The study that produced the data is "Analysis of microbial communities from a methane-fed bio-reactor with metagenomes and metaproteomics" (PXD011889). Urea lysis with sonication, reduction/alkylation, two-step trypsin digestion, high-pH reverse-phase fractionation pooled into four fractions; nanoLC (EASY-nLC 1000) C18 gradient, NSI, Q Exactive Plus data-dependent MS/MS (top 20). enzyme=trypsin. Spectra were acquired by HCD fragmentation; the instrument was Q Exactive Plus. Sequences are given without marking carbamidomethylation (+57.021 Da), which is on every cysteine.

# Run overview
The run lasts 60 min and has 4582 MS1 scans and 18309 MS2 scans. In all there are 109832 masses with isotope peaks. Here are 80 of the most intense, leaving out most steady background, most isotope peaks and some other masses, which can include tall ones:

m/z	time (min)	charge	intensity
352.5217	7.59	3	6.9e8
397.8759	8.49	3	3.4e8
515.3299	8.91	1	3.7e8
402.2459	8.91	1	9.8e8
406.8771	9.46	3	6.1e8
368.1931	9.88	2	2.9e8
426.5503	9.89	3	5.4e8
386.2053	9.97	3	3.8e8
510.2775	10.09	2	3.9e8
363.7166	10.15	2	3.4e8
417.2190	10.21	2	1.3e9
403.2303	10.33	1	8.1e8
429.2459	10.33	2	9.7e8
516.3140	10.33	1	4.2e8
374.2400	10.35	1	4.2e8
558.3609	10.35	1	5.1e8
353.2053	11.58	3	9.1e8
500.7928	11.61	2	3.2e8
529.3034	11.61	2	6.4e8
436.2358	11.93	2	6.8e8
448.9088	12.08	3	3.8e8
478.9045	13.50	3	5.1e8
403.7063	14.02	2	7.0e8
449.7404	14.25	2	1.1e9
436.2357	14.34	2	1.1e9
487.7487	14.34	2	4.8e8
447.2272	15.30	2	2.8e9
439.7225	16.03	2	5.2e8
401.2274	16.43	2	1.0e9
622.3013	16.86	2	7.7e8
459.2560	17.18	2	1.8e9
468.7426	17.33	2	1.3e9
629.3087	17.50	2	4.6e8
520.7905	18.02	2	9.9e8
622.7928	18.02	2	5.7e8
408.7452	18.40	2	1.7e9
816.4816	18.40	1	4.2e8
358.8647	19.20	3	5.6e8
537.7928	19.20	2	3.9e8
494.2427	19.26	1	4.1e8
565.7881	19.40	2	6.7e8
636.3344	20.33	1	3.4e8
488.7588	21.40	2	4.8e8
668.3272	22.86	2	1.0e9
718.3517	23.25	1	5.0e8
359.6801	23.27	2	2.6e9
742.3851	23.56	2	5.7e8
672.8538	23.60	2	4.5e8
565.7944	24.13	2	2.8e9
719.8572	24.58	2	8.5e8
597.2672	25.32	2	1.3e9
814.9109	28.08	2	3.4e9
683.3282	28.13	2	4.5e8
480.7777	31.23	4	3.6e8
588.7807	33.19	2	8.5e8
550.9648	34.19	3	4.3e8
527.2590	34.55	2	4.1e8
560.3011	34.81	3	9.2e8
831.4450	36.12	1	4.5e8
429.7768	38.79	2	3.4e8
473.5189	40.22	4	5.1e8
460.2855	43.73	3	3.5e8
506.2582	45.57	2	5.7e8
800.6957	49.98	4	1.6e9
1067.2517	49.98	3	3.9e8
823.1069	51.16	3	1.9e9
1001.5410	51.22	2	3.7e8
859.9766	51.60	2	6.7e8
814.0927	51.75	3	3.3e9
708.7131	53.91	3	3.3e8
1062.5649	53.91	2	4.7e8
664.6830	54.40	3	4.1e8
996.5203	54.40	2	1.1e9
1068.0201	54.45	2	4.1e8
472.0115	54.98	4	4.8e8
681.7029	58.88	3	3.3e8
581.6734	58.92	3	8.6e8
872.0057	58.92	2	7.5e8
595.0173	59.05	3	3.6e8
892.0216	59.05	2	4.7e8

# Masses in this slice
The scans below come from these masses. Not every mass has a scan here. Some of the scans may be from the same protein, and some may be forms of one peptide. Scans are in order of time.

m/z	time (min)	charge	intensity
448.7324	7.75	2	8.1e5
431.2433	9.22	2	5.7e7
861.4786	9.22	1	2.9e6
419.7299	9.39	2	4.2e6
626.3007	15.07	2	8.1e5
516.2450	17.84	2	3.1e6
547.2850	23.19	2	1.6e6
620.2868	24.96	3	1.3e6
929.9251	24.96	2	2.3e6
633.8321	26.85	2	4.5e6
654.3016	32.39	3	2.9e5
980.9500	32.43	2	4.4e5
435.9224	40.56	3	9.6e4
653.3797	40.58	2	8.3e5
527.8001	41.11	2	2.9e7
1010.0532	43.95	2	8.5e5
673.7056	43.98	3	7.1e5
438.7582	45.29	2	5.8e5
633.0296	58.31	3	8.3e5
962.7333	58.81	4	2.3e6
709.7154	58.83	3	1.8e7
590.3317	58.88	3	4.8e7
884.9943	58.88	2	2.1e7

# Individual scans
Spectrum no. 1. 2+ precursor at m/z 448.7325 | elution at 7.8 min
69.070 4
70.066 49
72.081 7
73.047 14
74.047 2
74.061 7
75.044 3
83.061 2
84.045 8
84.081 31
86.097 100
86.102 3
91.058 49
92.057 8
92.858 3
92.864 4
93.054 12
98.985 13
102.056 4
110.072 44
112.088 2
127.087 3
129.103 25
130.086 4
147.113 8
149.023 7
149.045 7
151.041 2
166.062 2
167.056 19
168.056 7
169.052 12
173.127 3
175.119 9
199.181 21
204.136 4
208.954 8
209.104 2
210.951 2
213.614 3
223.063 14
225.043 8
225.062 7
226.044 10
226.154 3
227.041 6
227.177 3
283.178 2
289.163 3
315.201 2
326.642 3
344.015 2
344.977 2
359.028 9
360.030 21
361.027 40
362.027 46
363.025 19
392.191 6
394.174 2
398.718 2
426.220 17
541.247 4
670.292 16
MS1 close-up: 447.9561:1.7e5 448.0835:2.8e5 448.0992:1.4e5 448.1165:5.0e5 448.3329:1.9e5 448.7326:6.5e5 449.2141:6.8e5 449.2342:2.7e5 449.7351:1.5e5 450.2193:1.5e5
First choice: IIEDHGGR
How sure: almost certain
Source protein: histidine kinase (ntrY, A0A9W6GUT3, Methylocystis echinoides)
Peaks accounted for: 175.119 = y1 | 289.163 = y3 | 426.220 = y4 | 213.614 = y4^2+ | 541.247 = y5 | 670.292 = y6 | 392.191 = y7^2+ | 227.177 = b2 | 326.642 = y6-H2O^2+ | 199.181 = a2 | 84.045 = immonium E-H2O | 86.097 = immonium L/I | 102.056 = immonium E | 110.072 = immonium H | 112.088 = immonium R-NH3

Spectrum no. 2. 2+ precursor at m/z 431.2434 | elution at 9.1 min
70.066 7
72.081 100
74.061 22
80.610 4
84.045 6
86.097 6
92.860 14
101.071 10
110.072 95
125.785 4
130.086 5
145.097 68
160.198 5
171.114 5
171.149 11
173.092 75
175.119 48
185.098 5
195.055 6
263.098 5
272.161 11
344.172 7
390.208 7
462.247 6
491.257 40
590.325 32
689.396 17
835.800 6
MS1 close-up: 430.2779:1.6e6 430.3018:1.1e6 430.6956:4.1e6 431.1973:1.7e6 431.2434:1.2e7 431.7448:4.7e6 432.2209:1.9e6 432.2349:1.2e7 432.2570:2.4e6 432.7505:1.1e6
First choice: TAVVTGGTR
How sure: almost certain
Source protein: Acetoacetyl-CoA reductase (phbB, A0A3G8M1I9, Methylocystis rosea)
Peaks accounted for: 175.119 = y1 | 390.208 = y4 | 491.257 = y5 | 590.325 = y6 | 689.396 = y7 | 173.092 = b2 | 272.161 = b3 | 74.061 = a1 | 145.097 = a2 | 171.114 = int. AV | 72.081 = immonium V

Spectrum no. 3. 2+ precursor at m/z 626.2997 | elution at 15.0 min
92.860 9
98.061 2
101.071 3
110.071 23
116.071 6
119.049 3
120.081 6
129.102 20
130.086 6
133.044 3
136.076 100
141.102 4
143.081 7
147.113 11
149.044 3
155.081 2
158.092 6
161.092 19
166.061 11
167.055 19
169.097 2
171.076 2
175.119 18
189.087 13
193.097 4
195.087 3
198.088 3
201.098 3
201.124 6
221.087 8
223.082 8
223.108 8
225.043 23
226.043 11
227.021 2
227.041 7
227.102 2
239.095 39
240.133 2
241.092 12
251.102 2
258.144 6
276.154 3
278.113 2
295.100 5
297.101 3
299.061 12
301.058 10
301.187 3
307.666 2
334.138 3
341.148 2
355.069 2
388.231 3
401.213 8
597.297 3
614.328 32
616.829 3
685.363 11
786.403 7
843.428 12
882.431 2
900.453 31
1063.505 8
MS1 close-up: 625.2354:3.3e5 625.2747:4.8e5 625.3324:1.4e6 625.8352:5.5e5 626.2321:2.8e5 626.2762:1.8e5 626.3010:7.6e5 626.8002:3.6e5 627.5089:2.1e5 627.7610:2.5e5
First choice: no reliable match

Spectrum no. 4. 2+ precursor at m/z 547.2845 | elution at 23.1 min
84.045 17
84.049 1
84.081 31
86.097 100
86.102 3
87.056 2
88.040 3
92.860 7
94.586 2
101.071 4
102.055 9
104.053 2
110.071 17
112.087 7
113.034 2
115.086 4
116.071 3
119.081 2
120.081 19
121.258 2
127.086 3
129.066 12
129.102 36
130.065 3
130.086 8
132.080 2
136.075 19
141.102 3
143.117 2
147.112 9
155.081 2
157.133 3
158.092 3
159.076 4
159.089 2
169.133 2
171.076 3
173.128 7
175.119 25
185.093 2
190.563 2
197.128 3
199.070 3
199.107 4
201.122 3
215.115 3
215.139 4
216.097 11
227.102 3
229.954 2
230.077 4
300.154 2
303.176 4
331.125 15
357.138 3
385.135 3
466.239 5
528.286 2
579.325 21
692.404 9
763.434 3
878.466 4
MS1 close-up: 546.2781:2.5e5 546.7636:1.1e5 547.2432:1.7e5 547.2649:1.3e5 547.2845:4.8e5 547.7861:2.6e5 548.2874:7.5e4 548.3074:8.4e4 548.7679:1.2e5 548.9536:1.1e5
First choice: TNDAIIYAGR
How sure: almost certain
Source protein: Methenyltetrahydromethanopterin cyclohydrolase (mch, A0ABX6EIA6, Methylocystis rosea)
Peaks accounted for: 175.119 = y1 | 303.176 = y3 | 466.239 = y4 | 579.325 = y5 | 692.404 = y6 | 763.434 = y7 | 878.466 = y8 | 216.097 = b2 | 331.125 = b3 | 158.092 = y1-NH3 | 215.115 = y2-NH3 | 199.070 = b2-NH3 | 385.135 = b4-NH3 | 101.071 = int. AG-CO | 129.066 = int. AG | 230.077 = int. ND | 300.154 = int. DAI | 86.097 = immonium L/I | 87.056 = immonium N | 88.040 = immonium D | 112.087 = immonium R-NH3 | 136.075 = immonium Y

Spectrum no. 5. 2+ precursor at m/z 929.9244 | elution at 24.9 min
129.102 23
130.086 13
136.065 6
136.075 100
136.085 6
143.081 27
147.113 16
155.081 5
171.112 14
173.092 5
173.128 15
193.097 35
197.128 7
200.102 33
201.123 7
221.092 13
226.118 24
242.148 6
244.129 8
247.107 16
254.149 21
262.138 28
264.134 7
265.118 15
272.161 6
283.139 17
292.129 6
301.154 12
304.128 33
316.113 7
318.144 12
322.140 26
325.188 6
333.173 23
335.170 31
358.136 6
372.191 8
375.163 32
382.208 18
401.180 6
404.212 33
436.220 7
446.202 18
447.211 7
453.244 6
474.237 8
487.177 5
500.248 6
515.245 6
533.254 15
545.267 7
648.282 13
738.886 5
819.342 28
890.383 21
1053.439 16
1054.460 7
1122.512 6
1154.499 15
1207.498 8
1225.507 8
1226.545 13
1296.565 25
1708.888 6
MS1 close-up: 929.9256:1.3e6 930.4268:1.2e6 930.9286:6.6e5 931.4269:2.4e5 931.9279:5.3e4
First choice: AAGYTVAATYAGNDEAAN(deam)K
How sure: almost certain
Source protein: Acetoacetyl-CoA reductase (phbB, A0A3G8M1I9, Methylocystis rosea)
Peaks accounted for: 147.113 = y1 | 262.138 = y2 | 333.173 = y3 | 404.212 = y4 | 533.254 = y5 | 648.282 = y6 | 819.342 = y8 | 890.383 = y9 | 1053.439 = y10 | 1154.499 = y11 | 1296.565 = y13 | 143.081 = b2 | 200.102 = b3 | 129.102 = y1-H2O | 130.086 = y1-NH3 | 244.129 = y2-H2O | 515.245 = y5-H2O | 446.202 = b5-H2O | 545.267 = b6-H2O | 155.081 = int. AT-H2O | 171.112 = int. VA | 173.092 = int. AT | 173.128 = int. TV-CO | 193.097 = int. GY-CO | 201.123 = int. TV | 221.092 = int. GY | 242.148 = int. VAA | 247.107 = int. YT-H2O | 254.149 = int. TVA-H2O | 265.118 = int. YT | 272.161 = int. TVA | 292.129 = int. AGY | 304.128 = int. GYT-H2O | 316.113 = int. DEA | 322.140 = int. GYT | 358.136 = int. AGND | 136.075 = immonium Y

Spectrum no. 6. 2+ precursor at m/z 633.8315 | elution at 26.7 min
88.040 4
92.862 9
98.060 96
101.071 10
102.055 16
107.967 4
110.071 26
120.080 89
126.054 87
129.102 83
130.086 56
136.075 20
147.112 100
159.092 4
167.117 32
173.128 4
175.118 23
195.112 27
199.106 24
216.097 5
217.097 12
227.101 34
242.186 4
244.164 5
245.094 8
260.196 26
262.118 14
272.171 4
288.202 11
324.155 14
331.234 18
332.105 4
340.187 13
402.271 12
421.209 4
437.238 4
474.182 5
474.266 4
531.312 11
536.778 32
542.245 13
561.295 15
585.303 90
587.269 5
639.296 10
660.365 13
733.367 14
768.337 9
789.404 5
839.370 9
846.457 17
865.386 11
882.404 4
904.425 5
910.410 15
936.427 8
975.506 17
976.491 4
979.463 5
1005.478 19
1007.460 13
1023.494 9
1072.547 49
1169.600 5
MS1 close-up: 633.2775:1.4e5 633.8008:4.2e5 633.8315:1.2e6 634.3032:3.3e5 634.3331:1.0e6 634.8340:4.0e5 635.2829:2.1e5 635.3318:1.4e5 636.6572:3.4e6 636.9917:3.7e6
First choice: PPPELSDEAALK
How sure: almost certain
Source protein: MxaD family protein (LMG27198_20780, A0A9W6GU53, Methylocystis echinoides)
Peaks accounted for: 147.112 = y1 | 260.196 = y2 | 331.234 = y3 | 402.271 = y4 | 531.312 = y5 | 733.367 = y7 | 846.457 = y8 | 1072.547 = y10 | 536.778 = y10^2+ | 1169.600 = y11 | 585.303 = y11^2+ | 195.112 = b2 | 421.209 = b4 | 865.386 = b8 | 936.427 = b9 | 1007.460 = b10 | 129.102 = y1-H2O | 130.086 = y1-NH3 | 242.186 = y2-H2O | 167.117 = a2 | 979.463 = a10 | 199.106 = int. PE-CO | 227.101 = int. PE | 324.155 = int. PPE | 332.105 = int. SDE | 340.187 = int. PEL | 437.238 = int. PPEL | 542.245 = int. PELSD | 639.296 = int. PPELSD | 88.040 = immonium D | 102.055 = immonium E

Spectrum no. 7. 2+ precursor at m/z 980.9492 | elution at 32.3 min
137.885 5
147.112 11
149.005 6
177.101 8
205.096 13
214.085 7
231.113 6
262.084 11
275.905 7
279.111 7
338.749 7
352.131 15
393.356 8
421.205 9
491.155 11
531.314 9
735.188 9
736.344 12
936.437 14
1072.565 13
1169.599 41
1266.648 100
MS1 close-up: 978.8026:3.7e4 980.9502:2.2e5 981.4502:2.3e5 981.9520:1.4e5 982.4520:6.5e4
Relative to scan 6, the neutral mass is about 694.24 Da heavier. The peaks in common include that scan's y1, y5 and y11.
First choice: GFM(ox)NNDPPPELSDEAALK
How sure: highly likely
Source protein: MxaD family protein (LMG27198_20780, A0A9W6GU53, Methylocystis echinoides)
Peaks accounted for: 147.112 = y1 | 531.314 = y5 | 1169.599 = y11 | 1266.648 = y12 | 205.096 = b2 | 352.131 = b3 | 177.101 = a2 | 262.084 = int. M(ox)N | 421.205 = int. PPPE | 491.155 = int. M(ox)NND

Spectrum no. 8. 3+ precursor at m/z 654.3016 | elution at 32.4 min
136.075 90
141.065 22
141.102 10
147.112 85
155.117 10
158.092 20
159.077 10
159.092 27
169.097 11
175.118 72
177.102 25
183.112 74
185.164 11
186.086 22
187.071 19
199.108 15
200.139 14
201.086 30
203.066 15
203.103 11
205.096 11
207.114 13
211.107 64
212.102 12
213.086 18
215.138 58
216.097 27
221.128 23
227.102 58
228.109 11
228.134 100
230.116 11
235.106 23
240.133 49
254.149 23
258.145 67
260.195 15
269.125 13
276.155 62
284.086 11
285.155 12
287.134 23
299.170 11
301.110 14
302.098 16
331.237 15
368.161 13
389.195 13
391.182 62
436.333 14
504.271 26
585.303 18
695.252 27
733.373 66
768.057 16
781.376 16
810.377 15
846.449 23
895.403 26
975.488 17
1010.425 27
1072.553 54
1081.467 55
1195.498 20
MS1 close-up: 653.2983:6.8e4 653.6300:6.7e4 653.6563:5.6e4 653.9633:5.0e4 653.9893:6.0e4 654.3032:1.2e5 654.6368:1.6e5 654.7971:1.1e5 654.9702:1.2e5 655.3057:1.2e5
Relative to scan 6, the neutral mass is about 694.23 Da heavier. Shared peaks include that scan's y1, y2, y3, y7, y8, y10 and y11^2+.
First choice: GFM(ox)NNDPPPELSDEAALK
How sure: almost certain
Source protein: MxaD family protein (LMG27198_20780, A0A9W6GU53, Methylocystis echinoides)
Peaks accounted for: 147.112 = y1 | 260.195 = y2 | 331.237 = y3 | 733.373 = y7 | 846.449 = y8 | 975.488 = y9 | 1072.553 = y10 | 585.303 = y11^2+ | 205.096 = b2 | 695.252 = b6 | 177.102 = a2

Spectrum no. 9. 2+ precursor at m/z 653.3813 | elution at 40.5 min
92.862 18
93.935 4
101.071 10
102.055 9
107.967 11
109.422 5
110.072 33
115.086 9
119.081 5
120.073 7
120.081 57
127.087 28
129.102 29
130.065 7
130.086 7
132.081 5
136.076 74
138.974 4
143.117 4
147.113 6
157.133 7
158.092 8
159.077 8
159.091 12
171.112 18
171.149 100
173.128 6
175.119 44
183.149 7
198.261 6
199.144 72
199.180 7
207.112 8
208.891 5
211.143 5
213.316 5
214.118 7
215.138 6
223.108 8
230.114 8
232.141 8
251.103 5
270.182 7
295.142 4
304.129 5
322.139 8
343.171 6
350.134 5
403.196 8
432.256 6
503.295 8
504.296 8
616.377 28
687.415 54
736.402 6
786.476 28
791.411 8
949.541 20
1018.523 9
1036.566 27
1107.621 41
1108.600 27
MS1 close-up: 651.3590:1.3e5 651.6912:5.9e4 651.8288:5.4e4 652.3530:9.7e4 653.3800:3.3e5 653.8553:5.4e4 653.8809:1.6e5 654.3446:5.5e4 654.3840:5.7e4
First choice: VVASYAVLASLGR
How sure: highly likely
Source protein: Channel protein TolC (EHO51_14790, A0A3G8M804, Methylocystis rosea)
Peaks accounted for: 175.119 = y1 | 232.141 = y2 | 432.256 = y4 | 503.295 = y5 | 616.377 = y6 | 786.476 = y8 | 949.541 = y9 | 1036.566 = y10 | 1107.621 = y11 | 199.144 = b2 | 270.182 = b3 | 158.092 = y1-NH3 | 171.149 = a2 | 143.117 = int. VA-CO | 159.077 = int. AS | 171.112 = int. VA | 223.108 = int. SY-CO | 251.103 = int. SY | 304.129 = int. ASY-H2O | 322.139 = int. ASY | 136.076 = immonium Y

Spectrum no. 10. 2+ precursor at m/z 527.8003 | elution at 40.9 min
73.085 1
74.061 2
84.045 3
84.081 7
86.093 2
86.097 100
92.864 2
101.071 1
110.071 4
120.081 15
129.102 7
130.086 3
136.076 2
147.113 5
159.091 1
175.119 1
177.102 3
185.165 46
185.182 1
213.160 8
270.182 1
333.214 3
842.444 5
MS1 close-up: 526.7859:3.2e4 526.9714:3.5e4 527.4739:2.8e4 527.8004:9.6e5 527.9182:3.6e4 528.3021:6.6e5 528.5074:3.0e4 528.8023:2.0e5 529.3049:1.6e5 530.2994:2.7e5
First choice: LVGFGTFSVK
How sure: highly likely
Source protein: Transcriptional regulator (LMG27198_08230, A0A9W6GS16, Methylocystis echinoides)
Peaks accounted for: 147.113 = y1 | 333.214 = y3 | 842.444 = y8 | 213.160 = b2 | 270.182 = b3 | 129.102 = y1-H2O | 130.086 = y1-NH3 | 185.165 = a2 | 74.061 = immonium T | 84.081 = immonium K-NH3 | 86.097 = immonium L/I | 120.081 = immonium F

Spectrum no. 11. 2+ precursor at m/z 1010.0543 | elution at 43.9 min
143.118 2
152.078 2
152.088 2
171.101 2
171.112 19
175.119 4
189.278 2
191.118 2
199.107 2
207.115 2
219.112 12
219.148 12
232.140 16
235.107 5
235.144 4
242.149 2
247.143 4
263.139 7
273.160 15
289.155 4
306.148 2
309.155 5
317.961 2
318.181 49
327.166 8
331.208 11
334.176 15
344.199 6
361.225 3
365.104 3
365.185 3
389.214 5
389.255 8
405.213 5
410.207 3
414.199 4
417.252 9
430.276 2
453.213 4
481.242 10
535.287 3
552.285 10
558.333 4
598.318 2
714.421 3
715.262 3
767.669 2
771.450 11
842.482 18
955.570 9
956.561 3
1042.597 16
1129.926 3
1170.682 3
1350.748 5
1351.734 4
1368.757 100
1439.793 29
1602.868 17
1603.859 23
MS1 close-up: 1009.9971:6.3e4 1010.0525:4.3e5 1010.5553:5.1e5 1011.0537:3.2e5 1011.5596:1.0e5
First choice: VAFVYAPTQSLAGGVQVVGR
How sure: almost certain
Source protein: a variant or close relative of Methenyltetrahydromethanopterin cyclohydrolase (mch, A0ABX6EIA6, Methylocystis rosea)
Peaks accounted for: 175.119 = y1 | 232.140 = y2 | 331.208 = y3 | 430.276 = y4 | 558.333 = y5 | 714.421 = y7 | 771.450 = y8 | 842.482 = y9 | 955.570 = y10 | 1042.597 = y11 | 1368.757 = y14 | 1439.793 = y15 | 1602.868 = y16 | 171.112 = b2 | 318.181 = b3 | 417.252 = b4 | 1350.748 = y14-H2O | 1351.734 = y14-NH3 | 143.118 = a2 | 389.255 = a4 | 191.118 = int. AF-CO | 199.107 = int. PT | 219.112 = int. AF | 219.148 = int. FV-CO | 235.107 = int. YA | 235.144 = int. VY-CO | 242.149 = int. LAG | 247.143 = int. FV | 263.139 = int. VY | 309.155 = int. PTQ-H2O | 327.166 = int. PTQ | 334.176 = int. VYA | 410.207 = int. FVY | 414.199 = int. PTQS | 481.242 = int. AFVY | 598.318 = int. PTQSLA | 1603.859 = y16 isotope

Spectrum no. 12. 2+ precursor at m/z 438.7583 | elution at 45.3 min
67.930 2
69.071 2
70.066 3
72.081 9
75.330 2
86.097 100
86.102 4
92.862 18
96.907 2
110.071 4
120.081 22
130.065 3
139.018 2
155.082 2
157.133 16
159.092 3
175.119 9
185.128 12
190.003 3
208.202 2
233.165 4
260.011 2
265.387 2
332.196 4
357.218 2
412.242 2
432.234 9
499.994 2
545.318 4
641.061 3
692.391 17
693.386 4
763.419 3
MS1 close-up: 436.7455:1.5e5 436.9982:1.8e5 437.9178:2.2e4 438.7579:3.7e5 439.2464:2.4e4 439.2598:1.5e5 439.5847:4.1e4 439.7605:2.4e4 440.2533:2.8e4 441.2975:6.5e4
First choice: IAFLAWR
How sure: about even
Alternative assignments: LAFLAWR - about even
I/L variants: identical fragment masses.
Source protein: Glutamine-dependent NAD(+) synthetase (nadE, A0A3G8M791, Methylocystis rosea)
Fragments explained for the leading candidate: 175.119 = y1 | 432.234 = y3 | 545.318 = y4 | 692.391 = y5 | 763.419 = y6 | 185.128 = b2 | 332.196 = b3 | 157.133 = a2 | 86.097 = immonium L/I | 120.081 = immonium F | 159.092 = immonium W

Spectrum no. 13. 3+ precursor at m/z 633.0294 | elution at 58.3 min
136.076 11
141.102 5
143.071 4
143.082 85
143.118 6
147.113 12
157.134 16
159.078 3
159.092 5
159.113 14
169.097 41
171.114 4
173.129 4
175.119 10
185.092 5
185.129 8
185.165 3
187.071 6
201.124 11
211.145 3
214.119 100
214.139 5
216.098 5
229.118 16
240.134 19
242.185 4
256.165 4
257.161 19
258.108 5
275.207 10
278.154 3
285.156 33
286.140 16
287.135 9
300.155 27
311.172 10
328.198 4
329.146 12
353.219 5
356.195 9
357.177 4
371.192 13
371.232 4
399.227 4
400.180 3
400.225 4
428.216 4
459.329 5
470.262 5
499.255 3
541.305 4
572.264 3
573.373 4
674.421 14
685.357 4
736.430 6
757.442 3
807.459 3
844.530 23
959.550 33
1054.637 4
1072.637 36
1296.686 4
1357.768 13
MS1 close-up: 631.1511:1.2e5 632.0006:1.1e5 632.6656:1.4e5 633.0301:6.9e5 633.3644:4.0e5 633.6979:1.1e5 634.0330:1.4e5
First choice: AAAAAAVDAVLDAITNALKK
How sure: highly likely
Source protein: Transcriptional regulator (LMG27198_08230, A0A9W6GS16, Methylocystis echinoides)
Peaks accounted for: 147.113 = y1 | 275.207 = y2 | 459.329 = y4 | 573.373 = y5 | 674.421 = y6 | 143.082 = b2 | 214.119 = b3 | 285.156 = b4 | 356.195 = b5 | 257.161 = a4 | 328.198 = a5 | 286.140 = int. AVD | 287.135 = int. TNA | 300.155 = int. LDA | 357.177 = int. AAVD | 399.227 = int. DAVL

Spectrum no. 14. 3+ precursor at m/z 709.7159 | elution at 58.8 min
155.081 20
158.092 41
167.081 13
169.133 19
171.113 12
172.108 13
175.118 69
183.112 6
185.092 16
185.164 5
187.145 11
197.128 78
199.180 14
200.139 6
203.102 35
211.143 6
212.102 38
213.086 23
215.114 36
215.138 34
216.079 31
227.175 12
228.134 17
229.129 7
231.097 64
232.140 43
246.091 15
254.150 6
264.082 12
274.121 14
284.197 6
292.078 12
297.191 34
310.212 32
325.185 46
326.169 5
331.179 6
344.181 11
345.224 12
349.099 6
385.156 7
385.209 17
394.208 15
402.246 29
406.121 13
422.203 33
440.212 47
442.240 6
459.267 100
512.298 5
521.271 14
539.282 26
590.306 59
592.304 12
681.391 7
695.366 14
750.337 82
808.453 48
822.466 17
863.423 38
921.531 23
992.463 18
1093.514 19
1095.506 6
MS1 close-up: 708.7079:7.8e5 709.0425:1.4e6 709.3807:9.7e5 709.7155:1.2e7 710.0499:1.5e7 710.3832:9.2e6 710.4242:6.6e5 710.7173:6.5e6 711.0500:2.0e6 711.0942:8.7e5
First choice: VPGGIE(me)AGLLLTEICMGGLGR
How sure: more likely than not
Source protein: Methenyltetrahydromethanopterin cyclohydrolase (mch, A0ABX6EIA6, Methylocystis rosea), if the peptide is right
Peaks accounted for: 175.118 = y1 | 232.140 = y2 | 345.224 = y3 | 402.246 = y4 | 459.267 = y5 | 590.306 = y6 | 750.337 = y7 | 863.423 = y8 | 992.463 = y9 | 1093.514 = y10 | 197.128 = b2 | 254.150 = b3 | 695.366 = b8 | 808.453 = b9 | 921.531 = b10 | 158.092 = y1-NH3 | 215.114 = y2-NH3 | 442.240 = y5-NH3 | 169.133 = a2 | 155.081 = int. PG | 171.113 = int. GI | 187.145 = int. LT-CO | 199.180 = int. LL-CO | 203.102 = int. TE-CO | 212.102 = int. PGG | 213.086 = int. TE-H2O | 215.138 = int. LT | 227.175 = int. LL | 228.134 = int. GGI | 231.097 = int. TE | 246.091 = int. MGG | 264.082 = int. CM-CO | 274.121 = int. IC | 284.197 = int. GLL | 292.078 = int. CM | 325.185 = int. PGGI | 326.169 = int. LTE-H2O | 344.181 = int. LTE | 349.099 = int. CMG | 385.209 = int. GIE(me)A | 406.121 = int. CMGG | 539.282 = int. PGGIE(me)A

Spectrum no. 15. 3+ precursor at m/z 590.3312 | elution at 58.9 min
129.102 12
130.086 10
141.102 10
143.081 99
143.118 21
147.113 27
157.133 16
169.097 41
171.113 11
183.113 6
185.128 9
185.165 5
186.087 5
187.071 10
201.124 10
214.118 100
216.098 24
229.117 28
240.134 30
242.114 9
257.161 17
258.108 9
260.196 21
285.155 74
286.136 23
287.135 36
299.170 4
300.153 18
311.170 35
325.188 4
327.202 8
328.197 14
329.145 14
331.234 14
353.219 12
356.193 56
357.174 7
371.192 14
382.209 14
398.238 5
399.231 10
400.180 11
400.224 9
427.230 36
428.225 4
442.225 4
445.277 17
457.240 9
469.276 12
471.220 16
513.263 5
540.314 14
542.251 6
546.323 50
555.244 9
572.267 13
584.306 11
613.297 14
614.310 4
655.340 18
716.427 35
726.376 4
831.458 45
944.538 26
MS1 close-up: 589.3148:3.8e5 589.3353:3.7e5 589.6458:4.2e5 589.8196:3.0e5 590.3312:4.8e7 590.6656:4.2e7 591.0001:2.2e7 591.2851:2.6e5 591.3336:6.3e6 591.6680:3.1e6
Relative to scan 13, the neutral mass is about 128.09 Da lighter. Recurring here: that scan's b2, b3, b4, b5 and y1. Shifted by that mass: scan 13's y4 to 331.234 (y3 here), y5 to 445.277 (y4 here), y6 to 546.323 (y5 here).
First choice: AAAAAAVDAVLDAITNALK
How sure: almost certain
Source protein: Transcriptional regulator (LMG27198_08230, A0A9W6GS16, Methylocystis echinoides)
Peaks accounted for: 147.113 = y1 | 260.196 = y2 | 331.234 = y3 | 445.277 = y4 | 546.323 = y5 | 143.081 = b2 | 214.118 = b3 | 285.155 = b4 | 356.193 = b5 | 427.230 = b6 | 129.102 = y1-H2O | 130.086 = y1-NH3 | 257.161 = a4 | 328.197 = a5 | 399.231 = a6 | 287.135 = int. TNA | 299.170 = int. NAL | 300.153 = int. LDA | 357.174 = int. AAVD

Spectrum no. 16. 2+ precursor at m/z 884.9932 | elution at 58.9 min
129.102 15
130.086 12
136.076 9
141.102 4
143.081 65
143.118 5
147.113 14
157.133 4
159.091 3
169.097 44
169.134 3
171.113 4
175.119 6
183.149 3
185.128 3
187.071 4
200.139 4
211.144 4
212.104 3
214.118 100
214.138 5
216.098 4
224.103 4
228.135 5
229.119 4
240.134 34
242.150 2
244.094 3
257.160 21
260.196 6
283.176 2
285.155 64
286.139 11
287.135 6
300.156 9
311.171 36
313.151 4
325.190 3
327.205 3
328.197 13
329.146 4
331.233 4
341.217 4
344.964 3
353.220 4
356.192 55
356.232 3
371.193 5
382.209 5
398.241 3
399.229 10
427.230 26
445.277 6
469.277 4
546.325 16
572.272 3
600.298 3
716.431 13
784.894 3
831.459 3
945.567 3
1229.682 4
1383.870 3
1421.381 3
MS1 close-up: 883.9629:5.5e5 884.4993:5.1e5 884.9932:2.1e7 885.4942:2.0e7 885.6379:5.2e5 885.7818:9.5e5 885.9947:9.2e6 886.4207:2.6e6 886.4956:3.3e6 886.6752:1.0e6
The same neutral mass as scan 15, at another charge and at about the same time. Recurring here: scan 15's b4, b5, b6, y1, y2, y3, y4 and y5.
First choice: AAAAAAVDAVLDAITNALK
How sure: almost certain
Source protein: Transcriptional regulator (LMG27198_08230, A0A9W6GS16, Methylocystis echinoides)
Peaks accounted for: 147.113 = y1 | 260.196 = y2 | 331.233 = y3 | 445.277 = y4 | 546.325 = y5 | 143.081 = b2 | 214.118 = b3 | 285.155 = b4 | 356.192 = b5 | 427.230 = b6 | 129.102 = y1-H2O | 130.086 = y1-NH3 | 257.160 = a4 | 328.197 = a5 | 143.118 = int. AV-CO | 157.133 = int. AI-CO | 171.113 = int. AV | 185.128 = int. AI | 187.071 = int. DA | 216.098 = int. TN | 229.119 = int. LD | 242.150 = int. AAV | 286.139 = int. AVD | 287.135 = int. TNA | 300.156 = int. LDA

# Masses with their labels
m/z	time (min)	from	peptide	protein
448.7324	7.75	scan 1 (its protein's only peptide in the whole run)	IIEDHGGR	ntrY (rests on one peptide)
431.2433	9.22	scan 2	TAVVTGGTR	phbB
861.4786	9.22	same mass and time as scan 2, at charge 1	TAVVTGGTR	phbB
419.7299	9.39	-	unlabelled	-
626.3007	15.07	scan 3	unlabelled	-
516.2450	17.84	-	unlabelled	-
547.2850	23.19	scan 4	TNDAIIYAGR	mch
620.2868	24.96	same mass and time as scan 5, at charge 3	AAGYTVAATYAGNDEAAN(deam)K	phbB
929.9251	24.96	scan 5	AAGYTVAATYAGNDEAAN(deam)K	phbB
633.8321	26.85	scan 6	PPPELSDEAALK	MxaD family protein (A0A9W6GU53)
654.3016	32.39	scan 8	GFM(ox)NNDPPPELSDEAALK	MxaD family protein (A0A9W6GU53)
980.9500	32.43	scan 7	GFM(ox)NNDPPPELSDEAALK	MxaD family protein (A0A9W6GU53)
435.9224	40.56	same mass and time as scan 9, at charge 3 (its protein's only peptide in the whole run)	VVASYAVLASLGR	Channel protein TolC (A0A3G8M804) (rests on one peptide)
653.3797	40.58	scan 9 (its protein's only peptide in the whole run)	VVASYAVLASLGR	Channel protein TolC (A0A3G8M804) (rests on one peptide)
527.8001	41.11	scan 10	LVGFGTFSVK	Transcriptional regulator (A0A9W6GS16)
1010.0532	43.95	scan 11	VAFVYAPTQSLAGGVQVVGR	a variant or close relative of mch
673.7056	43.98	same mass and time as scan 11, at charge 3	VAFVYAPTQSLAGGVQVVGR	a variant or close relative of mch
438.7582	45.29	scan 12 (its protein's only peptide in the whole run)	IAFLAWR (I or L uncertain)	nadE (rests on one peptide)
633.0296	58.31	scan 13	AAAAAAVDAVLDAITNALKK	Transcriptional regulator (A0A9W6GS16)
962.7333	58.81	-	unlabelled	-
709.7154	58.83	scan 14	VPGGIE(me)AGLLLTEICMGGLGR (uncertain)	mch, if the peptide is right
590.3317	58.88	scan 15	AAAAAAVDAVLDAITNALK	Transcriptional regulator (A0A9W6GS16)
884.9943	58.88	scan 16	AAAAAAVDAVLDAITNALK	Transcriptional regulator (A0A9W6GS16)

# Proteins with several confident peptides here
- Scans 2 and 5: 2 peptides of Acetoacetyl-CoA reductase (phbB, A0A3G8M1I9, Methylocystis rosea). These scans cover residues 4-12 and 24-42 of its 241 residues.
- Scans 4 and 11: 2 peptides of Methenyltetrahydromethanopterin cyclohydrolase (mch, A0ABX6EIA6, Methylocystis rosea) or of its close relatives. Scan 14 may belong here too.
- Scans 6, 7 and 8: 2 peptides of MxaD family protein (LMG27198_20780, A0A9W6GU53, Methylocystis echinoides). These scans cover residues 146-163 of its 183 residues.
- Scans 10, 13, 15 and 16: 3 peptides of Transcriptional regulator (LMG27198_08230, A0A9W6GS16, Methylocystis echinoides). These scans cover residues 19-38 and 44-53 of its 93 residues.